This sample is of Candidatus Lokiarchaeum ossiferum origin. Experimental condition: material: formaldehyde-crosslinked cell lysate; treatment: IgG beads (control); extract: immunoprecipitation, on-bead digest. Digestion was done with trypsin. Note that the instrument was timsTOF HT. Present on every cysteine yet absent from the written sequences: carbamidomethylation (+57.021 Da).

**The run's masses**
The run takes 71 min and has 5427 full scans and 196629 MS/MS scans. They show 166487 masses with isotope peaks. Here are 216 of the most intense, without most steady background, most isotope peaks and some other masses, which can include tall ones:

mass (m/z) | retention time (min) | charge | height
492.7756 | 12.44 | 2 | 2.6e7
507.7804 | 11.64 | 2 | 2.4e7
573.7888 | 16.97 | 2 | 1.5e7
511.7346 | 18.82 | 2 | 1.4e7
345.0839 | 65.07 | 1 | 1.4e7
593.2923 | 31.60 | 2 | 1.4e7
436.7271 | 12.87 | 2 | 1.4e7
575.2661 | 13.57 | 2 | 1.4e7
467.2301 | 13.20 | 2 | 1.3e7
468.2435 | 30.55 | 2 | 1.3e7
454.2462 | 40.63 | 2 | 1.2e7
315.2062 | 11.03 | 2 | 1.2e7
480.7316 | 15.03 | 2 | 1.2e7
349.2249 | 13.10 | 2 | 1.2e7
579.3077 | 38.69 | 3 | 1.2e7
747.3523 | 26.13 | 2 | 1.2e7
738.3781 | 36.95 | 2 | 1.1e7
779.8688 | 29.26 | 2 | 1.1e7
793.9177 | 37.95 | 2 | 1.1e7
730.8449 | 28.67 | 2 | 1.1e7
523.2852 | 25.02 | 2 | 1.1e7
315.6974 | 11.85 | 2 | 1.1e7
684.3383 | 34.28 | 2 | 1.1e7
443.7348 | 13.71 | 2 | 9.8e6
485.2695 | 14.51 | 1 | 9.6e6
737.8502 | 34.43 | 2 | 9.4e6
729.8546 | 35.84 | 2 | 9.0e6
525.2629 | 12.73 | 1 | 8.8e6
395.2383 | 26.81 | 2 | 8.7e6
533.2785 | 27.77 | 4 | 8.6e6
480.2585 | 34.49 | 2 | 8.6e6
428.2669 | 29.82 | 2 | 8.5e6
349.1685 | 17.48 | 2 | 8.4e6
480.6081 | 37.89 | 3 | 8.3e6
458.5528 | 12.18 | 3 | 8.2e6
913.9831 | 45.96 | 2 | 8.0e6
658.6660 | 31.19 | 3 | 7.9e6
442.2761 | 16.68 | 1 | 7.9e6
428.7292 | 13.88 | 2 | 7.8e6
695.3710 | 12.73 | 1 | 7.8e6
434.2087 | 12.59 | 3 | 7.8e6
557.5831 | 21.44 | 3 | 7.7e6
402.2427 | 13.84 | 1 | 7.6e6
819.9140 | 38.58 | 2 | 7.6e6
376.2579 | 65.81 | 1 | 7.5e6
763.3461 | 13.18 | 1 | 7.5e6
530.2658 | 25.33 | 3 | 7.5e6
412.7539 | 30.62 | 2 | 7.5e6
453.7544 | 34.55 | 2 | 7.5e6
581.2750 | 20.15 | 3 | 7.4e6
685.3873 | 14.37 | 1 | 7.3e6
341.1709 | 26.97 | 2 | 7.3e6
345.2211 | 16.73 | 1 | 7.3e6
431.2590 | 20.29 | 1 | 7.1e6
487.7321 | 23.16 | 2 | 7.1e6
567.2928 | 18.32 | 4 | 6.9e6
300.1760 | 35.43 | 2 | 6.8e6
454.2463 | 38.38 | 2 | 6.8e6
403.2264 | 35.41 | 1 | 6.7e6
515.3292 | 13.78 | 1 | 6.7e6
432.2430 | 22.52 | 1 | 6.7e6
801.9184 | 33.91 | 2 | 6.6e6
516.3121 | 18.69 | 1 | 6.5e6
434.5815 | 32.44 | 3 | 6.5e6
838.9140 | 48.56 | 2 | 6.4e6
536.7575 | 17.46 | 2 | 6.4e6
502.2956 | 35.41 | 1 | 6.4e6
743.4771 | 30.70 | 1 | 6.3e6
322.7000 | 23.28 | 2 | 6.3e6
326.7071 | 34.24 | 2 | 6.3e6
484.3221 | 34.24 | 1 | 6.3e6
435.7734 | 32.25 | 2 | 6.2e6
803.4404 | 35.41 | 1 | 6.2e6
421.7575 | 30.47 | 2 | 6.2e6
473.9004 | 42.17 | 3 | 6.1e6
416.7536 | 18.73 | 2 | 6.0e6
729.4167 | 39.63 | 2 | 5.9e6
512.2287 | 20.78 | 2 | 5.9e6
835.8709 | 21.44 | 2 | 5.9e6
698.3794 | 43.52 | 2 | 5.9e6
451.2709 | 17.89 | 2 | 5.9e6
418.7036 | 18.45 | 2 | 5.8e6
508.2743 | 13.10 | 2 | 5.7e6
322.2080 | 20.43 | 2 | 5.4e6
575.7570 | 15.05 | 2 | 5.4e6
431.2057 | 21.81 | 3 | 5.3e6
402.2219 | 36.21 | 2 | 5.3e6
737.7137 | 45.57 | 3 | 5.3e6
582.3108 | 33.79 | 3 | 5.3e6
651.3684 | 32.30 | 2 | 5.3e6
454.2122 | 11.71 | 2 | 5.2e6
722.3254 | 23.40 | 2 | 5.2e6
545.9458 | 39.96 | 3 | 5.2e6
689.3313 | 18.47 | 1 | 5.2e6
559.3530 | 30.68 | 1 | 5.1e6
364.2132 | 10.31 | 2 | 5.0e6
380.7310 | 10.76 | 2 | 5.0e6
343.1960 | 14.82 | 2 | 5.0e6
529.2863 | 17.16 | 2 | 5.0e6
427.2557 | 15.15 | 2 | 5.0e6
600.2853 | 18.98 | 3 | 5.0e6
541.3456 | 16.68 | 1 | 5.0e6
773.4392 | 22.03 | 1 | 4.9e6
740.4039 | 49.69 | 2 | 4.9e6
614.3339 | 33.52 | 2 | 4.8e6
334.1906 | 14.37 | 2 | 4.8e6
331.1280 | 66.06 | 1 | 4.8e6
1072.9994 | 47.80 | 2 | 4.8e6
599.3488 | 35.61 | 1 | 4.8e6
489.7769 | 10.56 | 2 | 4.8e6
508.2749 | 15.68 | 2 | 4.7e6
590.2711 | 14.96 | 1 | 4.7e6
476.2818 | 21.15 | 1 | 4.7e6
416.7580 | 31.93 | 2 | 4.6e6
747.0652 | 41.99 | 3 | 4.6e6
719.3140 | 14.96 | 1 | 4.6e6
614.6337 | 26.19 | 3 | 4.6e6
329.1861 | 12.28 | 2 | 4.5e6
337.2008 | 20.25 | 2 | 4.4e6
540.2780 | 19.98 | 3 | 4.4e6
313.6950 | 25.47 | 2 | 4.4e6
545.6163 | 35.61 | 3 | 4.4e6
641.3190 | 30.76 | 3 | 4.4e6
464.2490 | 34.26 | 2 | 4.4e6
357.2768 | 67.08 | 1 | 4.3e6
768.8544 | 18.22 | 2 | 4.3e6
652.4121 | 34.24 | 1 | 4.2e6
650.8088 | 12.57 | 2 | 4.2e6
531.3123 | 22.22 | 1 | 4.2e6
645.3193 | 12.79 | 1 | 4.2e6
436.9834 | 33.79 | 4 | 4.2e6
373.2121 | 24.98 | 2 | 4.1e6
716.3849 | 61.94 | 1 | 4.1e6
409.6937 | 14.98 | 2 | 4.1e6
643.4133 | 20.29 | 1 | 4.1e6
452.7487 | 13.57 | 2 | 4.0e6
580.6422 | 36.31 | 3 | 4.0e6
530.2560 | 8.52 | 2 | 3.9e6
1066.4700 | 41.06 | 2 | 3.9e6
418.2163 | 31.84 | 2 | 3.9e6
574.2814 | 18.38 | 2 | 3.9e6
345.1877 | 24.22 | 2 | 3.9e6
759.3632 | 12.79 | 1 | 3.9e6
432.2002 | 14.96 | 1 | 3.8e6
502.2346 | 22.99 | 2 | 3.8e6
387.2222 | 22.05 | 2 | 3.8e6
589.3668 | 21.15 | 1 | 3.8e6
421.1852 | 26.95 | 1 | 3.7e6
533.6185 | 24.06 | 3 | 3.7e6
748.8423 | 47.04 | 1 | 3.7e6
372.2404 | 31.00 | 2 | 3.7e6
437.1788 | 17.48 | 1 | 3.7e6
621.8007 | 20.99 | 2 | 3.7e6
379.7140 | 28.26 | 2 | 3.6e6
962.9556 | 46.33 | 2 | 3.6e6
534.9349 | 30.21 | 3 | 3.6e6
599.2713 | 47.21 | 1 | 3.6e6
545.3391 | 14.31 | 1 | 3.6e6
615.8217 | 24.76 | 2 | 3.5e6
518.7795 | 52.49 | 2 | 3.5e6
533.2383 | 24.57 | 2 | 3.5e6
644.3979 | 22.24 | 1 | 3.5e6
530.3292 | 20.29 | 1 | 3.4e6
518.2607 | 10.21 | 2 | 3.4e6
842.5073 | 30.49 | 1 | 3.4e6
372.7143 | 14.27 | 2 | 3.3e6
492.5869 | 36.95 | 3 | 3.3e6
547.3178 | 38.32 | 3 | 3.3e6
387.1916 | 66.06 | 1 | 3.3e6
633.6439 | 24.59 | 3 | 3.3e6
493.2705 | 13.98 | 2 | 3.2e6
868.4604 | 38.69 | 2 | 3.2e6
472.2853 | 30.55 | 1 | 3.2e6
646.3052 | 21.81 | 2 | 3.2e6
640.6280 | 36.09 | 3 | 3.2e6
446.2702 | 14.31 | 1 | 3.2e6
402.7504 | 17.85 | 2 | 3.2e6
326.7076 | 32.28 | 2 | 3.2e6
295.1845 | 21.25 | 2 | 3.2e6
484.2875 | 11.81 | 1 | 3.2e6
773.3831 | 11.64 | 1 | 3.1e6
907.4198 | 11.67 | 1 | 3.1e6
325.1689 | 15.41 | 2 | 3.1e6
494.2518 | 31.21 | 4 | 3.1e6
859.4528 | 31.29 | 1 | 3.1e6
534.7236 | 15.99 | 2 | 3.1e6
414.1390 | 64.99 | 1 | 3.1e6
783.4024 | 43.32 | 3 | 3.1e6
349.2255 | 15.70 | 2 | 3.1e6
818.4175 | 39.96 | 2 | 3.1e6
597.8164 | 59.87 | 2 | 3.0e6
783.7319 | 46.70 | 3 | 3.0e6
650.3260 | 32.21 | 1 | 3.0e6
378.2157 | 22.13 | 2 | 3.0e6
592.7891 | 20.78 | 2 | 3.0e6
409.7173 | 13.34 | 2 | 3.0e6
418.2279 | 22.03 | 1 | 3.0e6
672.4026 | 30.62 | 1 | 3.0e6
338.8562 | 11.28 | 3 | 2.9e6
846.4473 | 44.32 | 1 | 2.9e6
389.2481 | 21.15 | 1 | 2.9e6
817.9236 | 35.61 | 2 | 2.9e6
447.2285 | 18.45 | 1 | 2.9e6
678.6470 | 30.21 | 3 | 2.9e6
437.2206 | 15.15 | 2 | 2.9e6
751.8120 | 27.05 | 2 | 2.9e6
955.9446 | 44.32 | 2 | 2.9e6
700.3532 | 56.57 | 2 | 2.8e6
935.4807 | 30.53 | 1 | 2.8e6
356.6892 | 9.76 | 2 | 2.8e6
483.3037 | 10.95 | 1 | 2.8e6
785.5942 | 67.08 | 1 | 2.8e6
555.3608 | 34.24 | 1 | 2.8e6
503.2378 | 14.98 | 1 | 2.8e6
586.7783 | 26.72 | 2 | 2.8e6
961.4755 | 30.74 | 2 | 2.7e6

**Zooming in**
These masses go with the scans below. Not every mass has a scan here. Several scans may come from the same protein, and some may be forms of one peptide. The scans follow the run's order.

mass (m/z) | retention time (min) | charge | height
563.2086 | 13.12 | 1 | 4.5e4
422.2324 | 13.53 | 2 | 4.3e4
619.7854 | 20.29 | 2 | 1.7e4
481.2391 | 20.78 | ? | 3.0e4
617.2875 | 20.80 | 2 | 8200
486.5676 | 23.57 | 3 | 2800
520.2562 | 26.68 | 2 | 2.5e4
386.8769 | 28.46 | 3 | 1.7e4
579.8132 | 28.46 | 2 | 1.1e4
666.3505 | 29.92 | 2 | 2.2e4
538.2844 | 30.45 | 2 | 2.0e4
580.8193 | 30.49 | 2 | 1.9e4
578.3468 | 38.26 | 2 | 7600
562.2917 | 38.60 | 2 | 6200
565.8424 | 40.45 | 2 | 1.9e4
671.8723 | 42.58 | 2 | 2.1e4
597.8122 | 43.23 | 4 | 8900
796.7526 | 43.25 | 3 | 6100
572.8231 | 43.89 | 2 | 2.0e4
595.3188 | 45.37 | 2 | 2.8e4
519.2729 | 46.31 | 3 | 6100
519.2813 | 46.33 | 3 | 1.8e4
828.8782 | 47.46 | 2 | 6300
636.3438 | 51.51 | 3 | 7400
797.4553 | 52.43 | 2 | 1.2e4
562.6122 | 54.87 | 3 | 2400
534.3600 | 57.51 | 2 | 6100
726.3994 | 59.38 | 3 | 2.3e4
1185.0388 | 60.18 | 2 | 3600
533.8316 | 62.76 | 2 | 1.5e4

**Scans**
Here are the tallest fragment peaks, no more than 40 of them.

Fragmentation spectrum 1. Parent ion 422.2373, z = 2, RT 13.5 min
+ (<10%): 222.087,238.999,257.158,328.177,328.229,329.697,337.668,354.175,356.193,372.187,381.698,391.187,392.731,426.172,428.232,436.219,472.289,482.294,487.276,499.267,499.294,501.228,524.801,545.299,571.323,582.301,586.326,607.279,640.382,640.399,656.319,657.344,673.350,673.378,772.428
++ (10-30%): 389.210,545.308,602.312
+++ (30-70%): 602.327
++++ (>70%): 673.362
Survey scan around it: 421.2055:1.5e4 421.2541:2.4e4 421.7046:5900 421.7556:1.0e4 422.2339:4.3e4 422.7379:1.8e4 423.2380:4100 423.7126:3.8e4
Best match: AVAGGVGNAK
Probability correct: 99%
From: Branched-chain-amino-acid aminotransferase (NEF87_001448, A0ABY6HNS4)
Fragment matches: y4 (389.210) | y6 (545.308) | y7 (602.327) | y8 (673.362) | y9 (772.428) | b5 (356.193) | y4-17 (372.187)

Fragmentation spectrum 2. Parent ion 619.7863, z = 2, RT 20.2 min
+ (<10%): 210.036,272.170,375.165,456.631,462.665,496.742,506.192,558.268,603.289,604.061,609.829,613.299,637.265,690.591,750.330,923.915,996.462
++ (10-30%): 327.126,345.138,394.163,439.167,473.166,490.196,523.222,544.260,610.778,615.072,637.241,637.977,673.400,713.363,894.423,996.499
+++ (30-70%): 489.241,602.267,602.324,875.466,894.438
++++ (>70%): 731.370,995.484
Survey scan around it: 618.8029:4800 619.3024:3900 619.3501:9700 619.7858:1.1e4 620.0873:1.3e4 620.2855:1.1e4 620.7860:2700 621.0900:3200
Best match: DQTYEINNNK
Probability correct: 99%
From: Branched-chain-amino-acid aminotransferase (NEF87_001448, A0ABY6HNS4)
Fragment matches: y4 (489.241) | y5 (602.324) | y6 (731.370) | y7 (894.438) | y8 (995.484) | b3 (345.138) | b5 (637.241) | b6 (750.330) | y6-18 (713.363) | b3-18 (327.126) | b4-18 (490.196) | prec-18(2+) (610.778) | internal TYE (394.163)

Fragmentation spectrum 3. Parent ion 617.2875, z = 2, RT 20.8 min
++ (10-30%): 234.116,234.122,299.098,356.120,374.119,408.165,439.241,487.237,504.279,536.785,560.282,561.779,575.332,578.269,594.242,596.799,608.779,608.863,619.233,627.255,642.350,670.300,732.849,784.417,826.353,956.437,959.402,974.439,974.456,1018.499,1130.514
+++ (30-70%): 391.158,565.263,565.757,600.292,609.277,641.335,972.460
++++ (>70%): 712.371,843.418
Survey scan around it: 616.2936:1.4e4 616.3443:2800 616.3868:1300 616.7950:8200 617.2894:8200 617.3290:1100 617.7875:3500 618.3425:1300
Best match: NFEMAHASAQK
Probability correct: 99%
From: Tetratricopeptide repeat protein (NEF87_000403, A0ABY6HLD4)
Fragment matches: y5 (504.279) | y6 (641.335) | y7 (712.371) | y8 (843.418) | y9 (972.460) | b3 (391.158) | b9 (959.402) | a2 (234.122) | prec-17(2+) (608.779)

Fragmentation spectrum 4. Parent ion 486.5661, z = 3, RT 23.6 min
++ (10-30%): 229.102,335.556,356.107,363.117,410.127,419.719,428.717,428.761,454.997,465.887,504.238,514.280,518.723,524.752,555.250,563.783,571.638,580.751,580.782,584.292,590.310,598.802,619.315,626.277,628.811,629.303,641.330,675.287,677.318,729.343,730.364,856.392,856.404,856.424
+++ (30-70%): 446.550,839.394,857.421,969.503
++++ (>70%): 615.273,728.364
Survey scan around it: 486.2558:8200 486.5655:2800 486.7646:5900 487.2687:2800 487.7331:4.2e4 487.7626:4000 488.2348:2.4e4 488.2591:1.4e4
Best match: SNASEIQLDDTHK
Probability correct: 90%
From: N-acetyltransferase domain-containing protein (NEF87_002084, A0ABY6HTB6)
Fragment matches: y5 (615.273) | y6 (728.364) | y7 (856.424) | y7(2+) (428.717) | y8 (969.503) | y11(2+) (628.811) | y7-17 (839.394) | y10-18(2+) (584.292) | y12-17(2+) (677.318)

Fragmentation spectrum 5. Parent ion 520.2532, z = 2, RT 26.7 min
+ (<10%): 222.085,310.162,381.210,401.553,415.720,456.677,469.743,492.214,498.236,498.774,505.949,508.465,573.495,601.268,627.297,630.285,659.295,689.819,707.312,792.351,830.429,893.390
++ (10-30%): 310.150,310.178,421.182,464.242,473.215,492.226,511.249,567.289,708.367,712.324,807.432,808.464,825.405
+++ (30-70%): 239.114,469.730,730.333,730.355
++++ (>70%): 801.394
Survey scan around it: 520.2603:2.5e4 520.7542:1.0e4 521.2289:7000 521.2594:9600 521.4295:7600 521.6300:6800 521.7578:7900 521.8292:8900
Best match: THAYWAYK
Probability correct: 99%
From: ATP-binding protein (NEF87_004730, A0ABY6HY34)
Fragment matches: y2 (310.178) | y3 (381.210) | y4 (567.289) | y5 (730.355) | y6 (801.394) | y7(2+) (469.730) | b2 (239.114) | b3 (310.150) | b4 (473.215) | b5 (659.295) | b6 (730.333) | b7 (893.390) | b6-18 (712.324) | prec-18(2+) (511.249) | internal AYWA (492.226)

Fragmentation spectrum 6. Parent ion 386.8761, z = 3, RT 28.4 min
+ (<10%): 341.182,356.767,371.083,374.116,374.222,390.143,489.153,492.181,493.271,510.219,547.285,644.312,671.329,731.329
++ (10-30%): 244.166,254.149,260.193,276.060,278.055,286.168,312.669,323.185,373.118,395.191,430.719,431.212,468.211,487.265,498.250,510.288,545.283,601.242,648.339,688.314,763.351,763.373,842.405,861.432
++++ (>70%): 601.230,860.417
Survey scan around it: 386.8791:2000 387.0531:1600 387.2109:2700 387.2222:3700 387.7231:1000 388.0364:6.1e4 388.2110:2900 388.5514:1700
Best match: LGKPDCIDLK
Probability correct: 99%
From: Phosphoglycerate kinase (NEF87_004365, A0ABY6HXD5)
Fragment matches: y2 (260.193) | y5 (648.339) | y6 (763.373) | y7 (860.417) | y7(2+) (430.719) | b6 (671.329) | y7-18 (842.405) | b5-18 (493.271) | b9-17(2+) (498.250) | internal KPD (341.182) | internal PDC (373.118) | internal PDCID (601.230)

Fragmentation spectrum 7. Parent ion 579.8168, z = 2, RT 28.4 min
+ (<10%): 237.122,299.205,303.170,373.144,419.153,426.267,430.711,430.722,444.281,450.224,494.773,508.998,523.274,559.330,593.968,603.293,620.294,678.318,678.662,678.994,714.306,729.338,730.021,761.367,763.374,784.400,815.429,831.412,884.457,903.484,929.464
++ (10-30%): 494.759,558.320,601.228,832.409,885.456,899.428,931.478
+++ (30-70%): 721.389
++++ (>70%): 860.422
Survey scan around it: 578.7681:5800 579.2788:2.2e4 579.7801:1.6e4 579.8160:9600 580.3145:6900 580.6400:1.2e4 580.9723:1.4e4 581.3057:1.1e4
The same neutral mass as scan 6, in a different charge state and at about the same time. Recurring here: that scan's y6, y7 and y7(2+).
Best match: LGKPDCIDLK
Probability correct: 98%
From: Phosphoglycerate kinase (NEF87_004365, A0ABY6HXD5)
Fragment matches: y6 (763.374) | y7 (860.422) | y7(2+) (430.711) | y8(2+) (494.759) | y9(2+) (523.274) | b3 (299.205) | b7 (784.400) | b8 (899.428) | b8(2+) (450.224) | internal PDCID (601.228)

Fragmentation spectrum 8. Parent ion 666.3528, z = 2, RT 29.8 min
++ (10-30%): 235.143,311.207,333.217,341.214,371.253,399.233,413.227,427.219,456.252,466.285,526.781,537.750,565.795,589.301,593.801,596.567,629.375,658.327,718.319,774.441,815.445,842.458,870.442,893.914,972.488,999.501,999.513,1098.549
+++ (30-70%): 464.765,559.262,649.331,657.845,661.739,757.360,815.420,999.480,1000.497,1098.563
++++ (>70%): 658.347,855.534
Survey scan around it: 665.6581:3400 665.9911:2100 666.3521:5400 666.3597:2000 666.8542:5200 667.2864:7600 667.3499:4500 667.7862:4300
Best match: RLECPTLEVSK
Probability correct: 99%
From: Phosphoglycerate kinase (NEF87_004365, A0ABY6HXD5)
Fragment matches: y3 (333.217) | b3 (399.233) | b4 (559.262) | b6 (757.360) | b7 (870.442) | b8 (999.501) | b9 (1098.563) | b7-17(2+) (427.219) | a7 (842.458) | prec-17(2+) (657.845)

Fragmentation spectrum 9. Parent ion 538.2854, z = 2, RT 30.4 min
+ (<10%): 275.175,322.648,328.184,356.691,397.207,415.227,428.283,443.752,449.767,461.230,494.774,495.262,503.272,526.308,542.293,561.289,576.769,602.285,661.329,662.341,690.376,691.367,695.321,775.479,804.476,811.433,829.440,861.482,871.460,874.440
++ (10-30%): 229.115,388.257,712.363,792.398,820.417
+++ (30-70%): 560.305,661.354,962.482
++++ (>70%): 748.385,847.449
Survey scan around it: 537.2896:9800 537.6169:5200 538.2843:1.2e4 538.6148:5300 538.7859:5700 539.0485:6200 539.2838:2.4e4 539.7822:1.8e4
Best match: LDVSTGDIGAK
Probability correct: 99%
From: Phosphoglycerate kinase (NEF87_004365, A0ABY6HXD5)
Fragment matches: y3 (275.175) | y4 (388.257) | y6 (560.305) | y7 (661.354) | y8 (748.385) | y9 (847.449) | y10 (962.482) | b2 (229.115) | b3 (328.184) | y6-18 (542.293) | y9-18 (829.440) | y9-18(2+) (415.227) | b4-18 (397.207)

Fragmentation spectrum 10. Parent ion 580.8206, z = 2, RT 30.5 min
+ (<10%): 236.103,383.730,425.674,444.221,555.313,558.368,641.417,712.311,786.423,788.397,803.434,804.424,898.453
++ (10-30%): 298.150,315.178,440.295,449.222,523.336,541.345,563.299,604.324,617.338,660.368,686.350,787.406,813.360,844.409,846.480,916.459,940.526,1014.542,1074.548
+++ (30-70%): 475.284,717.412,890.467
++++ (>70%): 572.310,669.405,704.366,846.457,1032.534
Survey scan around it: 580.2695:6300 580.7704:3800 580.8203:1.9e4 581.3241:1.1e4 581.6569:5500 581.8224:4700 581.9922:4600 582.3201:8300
Best match: KWEIETQVK
Probability correct: 99%
From: Phosphoglycerate kinase (NEF87_004365, A0ABY6HXD5)
Fragment matches: y4 (475.284) | y5 (604.324) | y6 (717.412) | y7 (846.457) | y8 (1032.534) | b2 (315.178) | b3 (444.221) | b5 (686.350) | b6 (787.406) | b8 (1014.542) | b2-17 (298.150) | b7-18(2+) (449.222) | prec-17(2+) (572.310)

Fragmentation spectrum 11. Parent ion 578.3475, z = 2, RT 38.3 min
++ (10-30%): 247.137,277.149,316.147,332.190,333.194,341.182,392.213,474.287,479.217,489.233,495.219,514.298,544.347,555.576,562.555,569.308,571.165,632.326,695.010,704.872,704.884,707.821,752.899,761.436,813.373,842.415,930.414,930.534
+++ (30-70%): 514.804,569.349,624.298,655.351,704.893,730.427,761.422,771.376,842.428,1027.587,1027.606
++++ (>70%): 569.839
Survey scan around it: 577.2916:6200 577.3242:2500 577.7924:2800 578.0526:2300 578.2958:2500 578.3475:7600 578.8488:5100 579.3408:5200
Best match: KPSIWLVGGAK
Probability correct: 99%
From: Phosphoglycerate kinase (NEF87_004365, A0ABY6HXD5)
Fragment matches: y4 (332.190) | y6 (544.347) | y7 (730.427) | y9 (930.534) | y10 (1027.587) | y10(2+) (514.298) | prec-17(2+) (569.839) | y10(2+) 13C (514.804)

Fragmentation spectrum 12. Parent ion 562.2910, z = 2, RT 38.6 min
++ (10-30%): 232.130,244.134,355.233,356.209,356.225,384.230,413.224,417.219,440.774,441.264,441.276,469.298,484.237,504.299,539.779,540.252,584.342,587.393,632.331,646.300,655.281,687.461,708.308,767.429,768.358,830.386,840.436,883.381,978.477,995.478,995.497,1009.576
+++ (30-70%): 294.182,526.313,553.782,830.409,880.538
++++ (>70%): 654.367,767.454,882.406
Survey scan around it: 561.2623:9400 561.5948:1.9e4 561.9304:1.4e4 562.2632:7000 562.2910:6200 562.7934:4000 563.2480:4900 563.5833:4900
Best match: KINIDMDFK
Probability correct: 99%
From: ATP-binding protein (NEF87_004730, A0ABY6HY34)
Fragment matches: y2 (294.182) | y4 (540.252) | y5 (655.281) | y6 (768.358) | y7 (882.406) | y8 (995.478) | b3 (356.225) | b5 (584.342) | b7 (830.409) | y8-17 (978.477) | prec-17(2+) (553.782)
Likely interfering peptide: LEILQIHTR (2+, m/z 561.83): y3 (413.224) | y4 (526.313) | y5 (654.367) | y6 (767.454) | y7 (880.538) | y8 (1009.576)

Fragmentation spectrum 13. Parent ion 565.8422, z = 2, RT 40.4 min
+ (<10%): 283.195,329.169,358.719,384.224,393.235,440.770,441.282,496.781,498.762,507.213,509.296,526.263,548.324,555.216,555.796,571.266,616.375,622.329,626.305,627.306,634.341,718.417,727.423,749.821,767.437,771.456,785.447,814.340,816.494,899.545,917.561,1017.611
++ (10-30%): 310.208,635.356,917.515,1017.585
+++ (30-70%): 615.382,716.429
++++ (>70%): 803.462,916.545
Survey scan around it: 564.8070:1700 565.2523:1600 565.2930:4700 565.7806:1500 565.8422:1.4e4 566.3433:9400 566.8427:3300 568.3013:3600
Best match: ITISTGGGALLK
Probability correct: 90%
From: Phosphoglycerate kinase (NEF87_004365, A0ABY6HXD5)
Fragment matches: y7 (615.382) | y8 (716.429) | y8(2+) (358.719) | y9 (803.462) | y10 (916.545) | y11 (1017.585) | y11(2+) (509.296) | y9-18 (785.447) | b3-18 (310.208)

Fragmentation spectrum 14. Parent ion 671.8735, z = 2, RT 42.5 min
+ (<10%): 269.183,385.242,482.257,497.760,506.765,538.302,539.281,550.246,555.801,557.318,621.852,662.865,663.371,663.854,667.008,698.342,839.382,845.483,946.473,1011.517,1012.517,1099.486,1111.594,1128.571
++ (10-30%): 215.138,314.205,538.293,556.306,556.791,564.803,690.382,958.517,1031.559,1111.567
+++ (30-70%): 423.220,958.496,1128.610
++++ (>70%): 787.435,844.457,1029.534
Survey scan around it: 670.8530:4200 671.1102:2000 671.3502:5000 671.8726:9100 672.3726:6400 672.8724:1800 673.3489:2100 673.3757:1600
Best match: TIVANGPPGIFEK
Probability correct: 99%
From: Phosphoglycerate kinase (NEF87_004365, A0ABY6HXD5)
Fragment matches: y3 (423.220) | y6 (690.382) | y7 (787.435) | y8 (844.457) | y9 (958.496) | y10 (1029.534) | y11 (1128.610) | y11(2+) (564.803) | b2 (215.138) | b3 (314.205) | b4 (385.242) | b6 (556.306) | y10-18 (1011.517) | y10-17 (1012.517) | y10-17(2+) (506.765) | y11-17 (1111.567) | y11-18(2+) (555.801) | b5-17 (482.257) | b6-18 (538.302) | b6-17 (539.281) | prec-18(2+) (662.865) | prec-18(2+) 13C (663.371)

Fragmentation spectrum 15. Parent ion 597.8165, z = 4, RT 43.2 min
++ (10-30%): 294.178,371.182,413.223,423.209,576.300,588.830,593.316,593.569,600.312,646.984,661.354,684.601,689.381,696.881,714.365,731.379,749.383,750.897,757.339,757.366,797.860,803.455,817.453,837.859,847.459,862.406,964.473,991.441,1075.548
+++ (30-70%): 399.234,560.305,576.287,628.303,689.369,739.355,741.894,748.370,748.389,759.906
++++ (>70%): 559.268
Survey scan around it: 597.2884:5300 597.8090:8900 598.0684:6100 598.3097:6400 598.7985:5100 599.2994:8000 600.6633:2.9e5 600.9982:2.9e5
Compared with scan 8, the neutral mass is about 1056.55 Da heavier. Recurring here: that scan's b3, b4 and b6.
Best match: RLECPTLEVSKLDVSTGDIGAK
Probability correct: 90%
From: Phosphoglycerate kinase (NEF87_004365, A0ABY6HXD5)
Fragment matches: y6 (560.305) | y7 (661.354) | y8 (748.389) | y9 (847.459) | y11 (1075.548) | y15(2+) (759.906) | b3 (399.234) | b4 (559.268) | b6 (757.366) | y15-18(2+) (750.897) | b6-18 (739.355) | prec-18(4+) (593.316) | prec-17(4+) (593.569)

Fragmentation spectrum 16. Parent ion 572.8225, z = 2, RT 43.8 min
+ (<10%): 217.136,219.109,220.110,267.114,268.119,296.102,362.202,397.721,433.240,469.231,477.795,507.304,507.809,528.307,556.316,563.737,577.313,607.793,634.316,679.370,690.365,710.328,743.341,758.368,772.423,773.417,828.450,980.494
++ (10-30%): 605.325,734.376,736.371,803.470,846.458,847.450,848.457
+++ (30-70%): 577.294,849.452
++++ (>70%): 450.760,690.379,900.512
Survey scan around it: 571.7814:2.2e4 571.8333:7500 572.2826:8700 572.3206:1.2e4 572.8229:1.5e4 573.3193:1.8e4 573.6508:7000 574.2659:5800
Best match: MLPILGSAGTGK
Probability correct: 99%
From: ATP-binding protein (NEF87_004730, A0ABY6HY34)
Fragment matches: y4 (362.202) | y5 (433.240) | y7 (577.294) | y8 (690.379) | y9 (803.470) | y10 (900.512) | y10(2+) (450.760) | y11(2+) (507.304) | a2 (217.136)

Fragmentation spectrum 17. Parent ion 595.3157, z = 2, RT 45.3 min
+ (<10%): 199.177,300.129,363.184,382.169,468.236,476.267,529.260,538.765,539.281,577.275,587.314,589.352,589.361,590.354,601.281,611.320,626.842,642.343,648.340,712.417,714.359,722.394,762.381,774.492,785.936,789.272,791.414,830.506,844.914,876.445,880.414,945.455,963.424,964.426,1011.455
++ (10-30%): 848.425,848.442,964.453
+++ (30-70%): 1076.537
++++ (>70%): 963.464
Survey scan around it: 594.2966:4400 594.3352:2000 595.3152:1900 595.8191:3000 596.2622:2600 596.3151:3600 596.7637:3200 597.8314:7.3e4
Best match: ILDGSDLIMGR
Probability correct: 99%
From: Large ribosomal subunit protein uL13 (rpl13, A0ABY6HZ83)
Fragment matches: y3 (363.184) | y4 (476.267) | y5 (589.352) | y7 (791.414) | y8 (848.425) | y9 (963.464) | y10 (1076.537) | y10(2+) (538.765) | b6 (601.281) | b7 (714.359) | y9-18 (945.455) | b5-18 (468.236) | a2 (199.177)

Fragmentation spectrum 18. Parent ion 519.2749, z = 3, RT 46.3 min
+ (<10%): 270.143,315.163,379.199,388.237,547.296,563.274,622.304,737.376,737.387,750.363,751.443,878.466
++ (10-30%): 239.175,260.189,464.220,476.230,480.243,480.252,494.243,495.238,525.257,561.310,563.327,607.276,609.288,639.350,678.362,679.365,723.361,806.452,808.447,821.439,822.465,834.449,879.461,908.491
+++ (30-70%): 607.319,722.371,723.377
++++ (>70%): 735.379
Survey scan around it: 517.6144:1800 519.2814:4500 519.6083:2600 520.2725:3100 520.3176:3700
Best match: RSYSLAGVIEFEGK
Probability correct: 99%
From: ATP-binding protein (NEF87_004730, A0ABY6HY34)
Fragment matches: y4 (480.243) | y5 (609.288) | y6 (722.371) | y7 (821.439) | y8 (878.466) | b4 (494.243) | b5 (607.319) | b6 (678.362) | b7 (735.379) | b8 (834.449) | y3-18 (315.163) | b4-18 (476.230) | a8 (806.452)

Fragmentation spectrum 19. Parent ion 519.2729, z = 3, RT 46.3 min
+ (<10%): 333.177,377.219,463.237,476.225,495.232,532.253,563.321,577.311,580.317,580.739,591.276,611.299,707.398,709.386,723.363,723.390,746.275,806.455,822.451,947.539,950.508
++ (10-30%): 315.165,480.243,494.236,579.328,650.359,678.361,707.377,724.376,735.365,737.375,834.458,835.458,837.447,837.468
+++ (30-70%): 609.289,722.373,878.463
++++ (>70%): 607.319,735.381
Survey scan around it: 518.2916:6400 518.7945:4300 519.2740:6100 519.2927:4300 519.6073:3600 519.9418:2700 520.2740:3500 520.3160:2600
The same precursor as scan 18 and at about the same time. Shared peaks include scan 18's b5, b6, b7, b8, y4, y5, y6 and y8.
Best match: RSYSLAGVIEFEGK
Probability correct: 99%
From: ATP-binding protein (NEF87_004730, A0ABY6HY34)
Fragment matches: y3 (333.177) | y4 (480.243) | y5 (609.289) | y6 (722.373) | y8 (878.463) | b4 (494.236) | b5 (607.319) | b6 (678.361) | b7 (735.381) | b8 (834.458) | b9 (947.539) | y3-18 (315.165) | y5-18 (591.276) | b4-18 (476.225) | a5 (579.328) | a6 (650.359) | a8 (806.455)

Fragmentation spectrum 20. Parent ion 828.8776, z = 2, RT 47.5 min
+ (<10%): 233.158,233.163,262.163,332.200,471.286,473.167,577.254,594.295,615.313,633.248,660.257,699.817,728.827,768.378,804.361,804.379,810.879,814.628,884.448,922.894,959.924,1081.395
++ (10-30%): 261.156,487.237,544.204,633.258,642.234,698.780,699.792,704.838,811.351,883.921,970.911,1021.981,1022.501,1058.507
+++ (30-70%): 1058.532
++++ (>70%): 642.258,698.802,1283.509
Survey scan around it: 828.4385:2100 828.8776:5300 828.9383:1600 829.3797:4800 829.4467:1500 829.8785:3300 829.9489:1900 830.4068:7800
Best match: IFLPEDMAYEEN[Deamidated]GK
Probability correct: 60%
Alternatives: other 40%
From: Phosphoglycerate kinase (NEF87_004365, A0ABY6HXD5), if the peptide is right
Fragment matches: y5 (577.254) | y7 (811.351) | y11 (1283.509) | y11(2+) (642.258) | y12(2+) (698.802) | b2 (261.156) | y11-18(2+) (633.258) | a2 (233.163) | internal PEDM (473.167) | internal PEDMA (544.204)

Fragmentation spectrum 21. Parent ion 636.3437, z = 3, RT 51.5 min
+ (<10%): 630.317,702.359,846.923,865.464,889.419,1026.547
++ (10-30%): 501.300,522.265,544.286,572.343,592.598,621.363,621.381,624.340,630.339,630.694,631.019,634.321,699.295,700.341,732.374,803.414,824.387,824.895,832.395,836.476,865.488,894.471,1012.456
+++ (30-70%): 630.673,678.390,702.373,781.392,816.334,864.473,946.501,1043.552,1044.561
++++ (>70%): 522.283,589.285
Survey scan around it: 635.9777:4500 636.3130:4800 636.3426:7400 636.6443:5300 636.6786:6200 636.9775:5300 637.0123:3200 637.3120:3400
Best match: AHVSLIGWPTICAGPTVK
Probability correct: 90%
From: Phosphoglycerate kinase (NEF87_004365, A0ABY6HXD5)
Fragment matches: y5 (501.300) | y6 (572.343) | y7 (732.374) | y9 (946.501) | y10 (1043.552) | y10(2+) (522.283) | b6 (621.363) | b7 (678.390) | b8 (864.473) | y10-17 (1026.547) | b10-18 (1044.561) | a8 (836.476) | prec-18(3+) (630.339) | prec-17(3+) (630.673)

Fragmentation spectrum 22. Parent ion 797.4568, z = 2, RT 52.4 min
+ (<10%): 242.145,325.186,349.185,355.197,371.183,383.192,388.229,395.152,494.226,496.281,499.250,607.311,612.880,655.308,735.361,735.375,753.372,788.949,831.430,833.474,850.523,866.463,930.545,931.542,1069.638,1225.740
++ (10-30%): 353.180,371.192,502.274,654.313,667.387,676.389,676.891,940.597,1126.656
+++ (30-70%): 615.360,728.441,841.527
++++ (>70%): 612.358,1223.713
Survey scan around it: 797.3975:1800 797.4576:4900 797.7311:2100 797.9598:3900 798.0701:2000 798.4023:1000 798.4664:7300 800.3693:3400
Best match: ELQPGEVLLLNNVR
Probability correct: 99%
From: Phosphoglycerate kinase (NEF87_004365, A0ABY6HXD5)
Fragment matches: y3 (388.229) | y4 (502.274) | y5 (615.360) | y6 (728.441) | y7 (841.527) | y8 (940.597) | y9 (1069.638) | y10 (1126.656) | y11 (1223.713) | y11(2+) (612.358) | y12(2+) (676.389) | b3 (371.192) | b6 (654.313) | b7 (753.372) | b8 (866.463) | y12-18(2+) (667.387) | b3-18 (353.180) | b7-18 (735.361) | prec-17(2+) (788.949) | internal PGEV (383.192) | internal PGEVL (496.281) | y12(2+) 13C (676.891)

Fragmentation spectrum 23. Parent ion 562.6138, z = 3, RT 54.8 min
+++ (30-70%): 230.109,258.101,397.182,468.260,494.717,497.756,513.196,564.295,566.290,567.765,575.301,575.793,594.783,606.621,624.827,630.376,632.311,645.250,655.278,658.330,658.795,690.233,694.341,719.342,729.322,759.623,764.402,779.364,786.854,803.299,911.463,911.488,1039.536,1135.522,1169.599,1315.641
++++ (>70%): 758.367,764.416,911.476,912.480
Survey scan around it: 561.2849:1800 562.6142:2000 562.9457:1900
Best match: IGEAFEQFGLYFHK
Probability correct: 90%
From: Tetratricopeptide repeat protein (NEF87_000403, A0ABY6HLD4)
Fragment matches: y6 (764.416) | y7 (911.476) | y8 (1039.536) | y10 (1315.641) | y10(2+) (658.330) | y12(2+) (758.367) | y9-18(2+) (575.793) | y7 13C (912.480)

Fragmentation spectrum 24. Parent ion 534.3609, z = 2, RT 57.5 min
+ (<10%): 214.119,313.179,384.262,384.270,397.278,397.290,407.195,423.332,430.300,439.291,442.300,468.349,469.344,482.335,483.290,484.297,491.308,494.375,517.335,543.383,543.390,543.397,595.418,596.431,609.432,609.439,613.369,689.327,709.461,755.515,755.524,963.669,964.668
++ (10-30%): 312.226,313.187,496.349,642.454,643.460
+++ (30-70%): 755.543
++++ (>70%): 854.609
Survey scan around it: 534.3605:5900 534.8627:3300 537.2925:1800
Best match: NVVIVLAVLK
Probability correct: 99%
From: ATP-binding protein (NEF87_004730, A0ABY6HY34)
Fragment matches: y4 (430.300) | y5 (543.390) | y6 (642.454) | y7 (755.543) | y8 (854.609) | b2 (214.119) | b3 (313.187) | b7 (709.461) | internal VVI (312.226)

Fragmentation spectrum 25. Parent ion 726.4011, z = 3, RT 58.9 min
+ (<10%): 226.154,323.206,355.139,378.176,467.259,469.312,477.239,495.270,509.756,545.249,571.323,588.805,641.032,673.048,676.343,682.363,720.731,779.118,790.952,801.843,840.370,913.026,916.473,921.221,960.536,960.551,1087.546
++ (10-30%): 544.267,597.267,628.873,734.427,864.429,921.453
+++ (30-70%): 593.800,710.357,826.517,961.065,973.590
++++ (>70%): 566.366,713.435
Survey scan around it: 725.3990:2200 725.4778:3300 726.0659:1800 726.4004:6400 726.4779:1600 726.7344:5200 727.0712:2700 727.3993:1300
Best match: CPPPELLGGPSVFIFPPKPK
Probability correct: 90%
Fragment matches: y4 (469.312) | y5 (566.366) | y6 (713.435) | y7 (826.517) | y8 (973.590) | y11(2+) (628.873) | y18(2+) (960.551) | b3 (355.139) | b8 (864.429) | b9 (921.453) | y2-18 (226.154) | prec-17(3+) (720.731) | internal PPK (323.206)

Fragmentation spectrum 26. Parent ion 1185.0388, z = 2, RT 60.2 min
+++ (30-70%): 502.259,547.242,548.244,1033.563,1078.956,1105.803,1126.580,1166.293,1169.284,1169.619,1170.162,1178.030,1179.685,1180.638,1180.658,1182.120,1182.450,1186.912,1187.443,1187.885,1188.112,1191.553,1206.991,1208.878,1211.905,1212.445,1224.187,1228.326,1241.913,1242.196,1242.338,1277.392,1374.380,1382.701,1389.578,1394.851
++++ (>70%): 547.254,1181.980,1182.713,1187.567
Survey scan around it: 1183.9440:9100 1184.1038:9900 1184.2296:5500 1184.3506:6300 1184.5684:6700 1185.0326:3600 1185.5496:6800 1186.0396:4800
Best match: NDAFVCIGGGDMGAVAEMAGLGEK
Probability correct: 60%
Alternatives: other 40%
From: Phosphoglycerate kinase (NEF87_004365, A0ABY6HXD5), if the peptide is right
Fragment matches: b5 (547.254)

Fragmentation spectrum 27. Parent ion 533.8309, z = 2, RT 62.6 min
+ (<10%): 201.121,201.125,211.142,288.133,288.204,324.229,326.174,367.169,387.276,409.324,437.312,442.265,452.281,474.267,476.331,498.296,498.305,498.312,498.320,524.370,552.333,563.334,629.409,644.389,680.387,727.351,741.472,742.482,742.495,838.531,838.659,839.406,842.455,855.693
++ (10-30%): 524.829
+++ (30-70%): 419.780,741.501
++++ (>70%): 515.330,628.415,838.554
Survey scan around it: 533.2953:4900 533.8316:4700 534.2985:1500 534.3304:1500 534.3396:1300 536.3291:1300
Best match: DLPLLQVLR
Probability correct: 99%
From: Phosphoglycerate kinase (NEF87_004365, A0ABY6HXD5)
Fragment matches: y2 (288.204) | y3 (387.276) | y4 (515.330) | y5 (628.415) | y6 (741.501) | y7 (838.554) | y7(2+) (419.780) | b3 (326.174) | b5 (552.333) | y4-17 (498.305) | a2 (201.125) | prec-18(2+) (524.829) | internal LPL (324.229) | internal LPLL (437.312)

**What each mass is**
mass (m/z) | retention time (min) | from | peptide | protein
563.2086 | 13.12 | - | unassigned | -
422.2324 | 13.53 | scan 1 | AVAGGVGNAK | Branched-chain-amino-acid aminotransferase (A0ABY6HNS4)
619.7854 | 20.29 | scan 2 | DQTYEINNNK | Branched-chain-amino-acid aminotransferase (A0ABY6HNS4)
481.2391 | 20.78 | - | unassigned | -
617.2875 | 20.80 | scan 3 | NFEMAHASAQK | Tetratricopeptide repeat protein (A0ABY6HLD4)
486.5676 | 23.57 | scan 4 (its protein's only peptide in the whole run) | SNASEIQLDDTHK | N-acetyltransferase domain-containing protein (A0ABY6HTB6) (rests on one peptide)
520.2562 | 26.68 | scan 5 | THAYWAYK | ATP-binding protein (A0ABY6HY34)
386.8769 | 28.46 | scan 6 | LGKPDCIDLK | Phosphoglycerate kinase (A0ABY6HXD5)
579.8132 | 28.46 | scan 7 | LGKPDCIDLK | Phosphoglycerate kinase (A0ABY6HXD5)
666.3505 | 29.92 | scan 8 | RLECPTLEVSK | Phosphoglycerate kinase (A0ABY6HXD5)
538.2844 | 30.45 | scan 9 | LDVSTGDIGAK | Phosphoglycerate kinase (A0ABY6HXD5)
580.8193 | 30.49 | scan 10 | KWEIETQVK | Phosphoglycerate kinase (A0ABY6HXD5)
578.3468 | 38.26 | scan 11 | KPSIWLVGGAK | Phosphoglycerate kinase (A0ABY6HXD5)
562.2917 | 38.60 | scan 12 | KINIDMDFK | ATP-binding protein (A0ABY6HY34)
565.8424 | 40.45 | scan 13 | ITISTGGGALLK | Phosphoglycerate kinase (A0ABY6HXD5)
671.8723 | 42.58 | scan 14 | TIVANGPPGIFEK | Phosphoglycerate kinase (A0ABY6HXD5)
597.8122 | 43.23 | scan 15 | RLECPTLEVSKLDVSTGDIGAK | Phosphoglycerate kinase (A0ABY6HXD5)
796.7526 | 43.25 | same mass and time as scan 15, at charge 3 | RLECPTLEVSKLDVSTGDIGAK | Phosphoglycerate kinase (A0ABY6HXD5)
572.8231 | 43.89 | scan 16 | MLPILGSAGTGK | ATP-binding protein (A0ABY6HY34)
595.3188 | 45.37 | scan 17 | ILDGSDLIMGR | rpl13
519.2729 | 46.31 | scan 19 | RSYSLAGVIEFEGK | ATP-binding protein (A0ABY6HY34)
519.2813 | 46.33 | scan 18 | RSYSLAGVIEFEGK | ATP-binding protein (A0ABY6HY34)
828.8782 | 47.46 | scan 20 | IFLPEDMAYEEN[Deamidated]GK (uncertain) | Phosphoglycerate kinase (A0ABY6HXD5), if the peptide is right
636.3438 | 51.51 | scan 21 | AHVSLIGWPTICAGPTVK | Phosphoglycerate kinase (A0ABY6HXD5)
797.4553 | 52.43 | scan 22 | ELQPGEVLLLNNVR | Phosphoglycerate kinase (A0ABY6HXD5)
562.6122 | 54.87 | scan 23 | IGEAFEQFGLYFHK | Tetratricopeptide repeat protein (A0ABY6HLD4)
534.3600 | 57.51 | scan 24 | NVVIVLAVLK | ATP-binding protein (A0ABY6HY34)
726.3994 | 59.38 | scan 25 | CPPPELLGGPSVFIFPPKPK | -
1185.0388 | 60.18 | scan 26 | NDAFVCIGGGDMGAVAEMAGLGEK (uncertain) | Phosphoglycerate kinase (A0ABY6HXD5), if the peptide is right
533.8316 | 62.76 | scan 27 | DLPLLQVLR | Phosphoglycerate kinase (A0ABY6HXD5)

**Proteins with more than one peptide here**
- Scans 1 and 2: 2 peptides of Branched-chain-amino-acid aminotransferase (NEF87_001448, A0ABY6HNS4). These scans cover residues 184-193 and 314-323 of its 353 residues.
- Scans 3 and 23: 2 peptides of Tetratricopeptide repeat protein (NEF87_000403, A0ABY6HLD4). These scans cover residues 109-119 and 379-392 of its 477 residues.
- Scans 5, 12, 16, 18, 19 and 24: 5 peptides of ATP-binding protein (NEF87_004730, A0ABY6HY34). These scans cover residues 66-85, 281-290, 463-471 and 477-490 of its 626 residues.
- Scans 6, 7, 8, 9, 10, 11, 13, 14, 15, 21, 22 and 27: 11 peptides of Phosphoglycerate kinase (NEF87_004365, A0ABY6HXD5). These scans cover residues 66-75, 106-128, 160-177, 191-201, 283-304, 318-330, 374-385 and 391-399 of its 404 residues. Scans 20 and 26 may belong here too.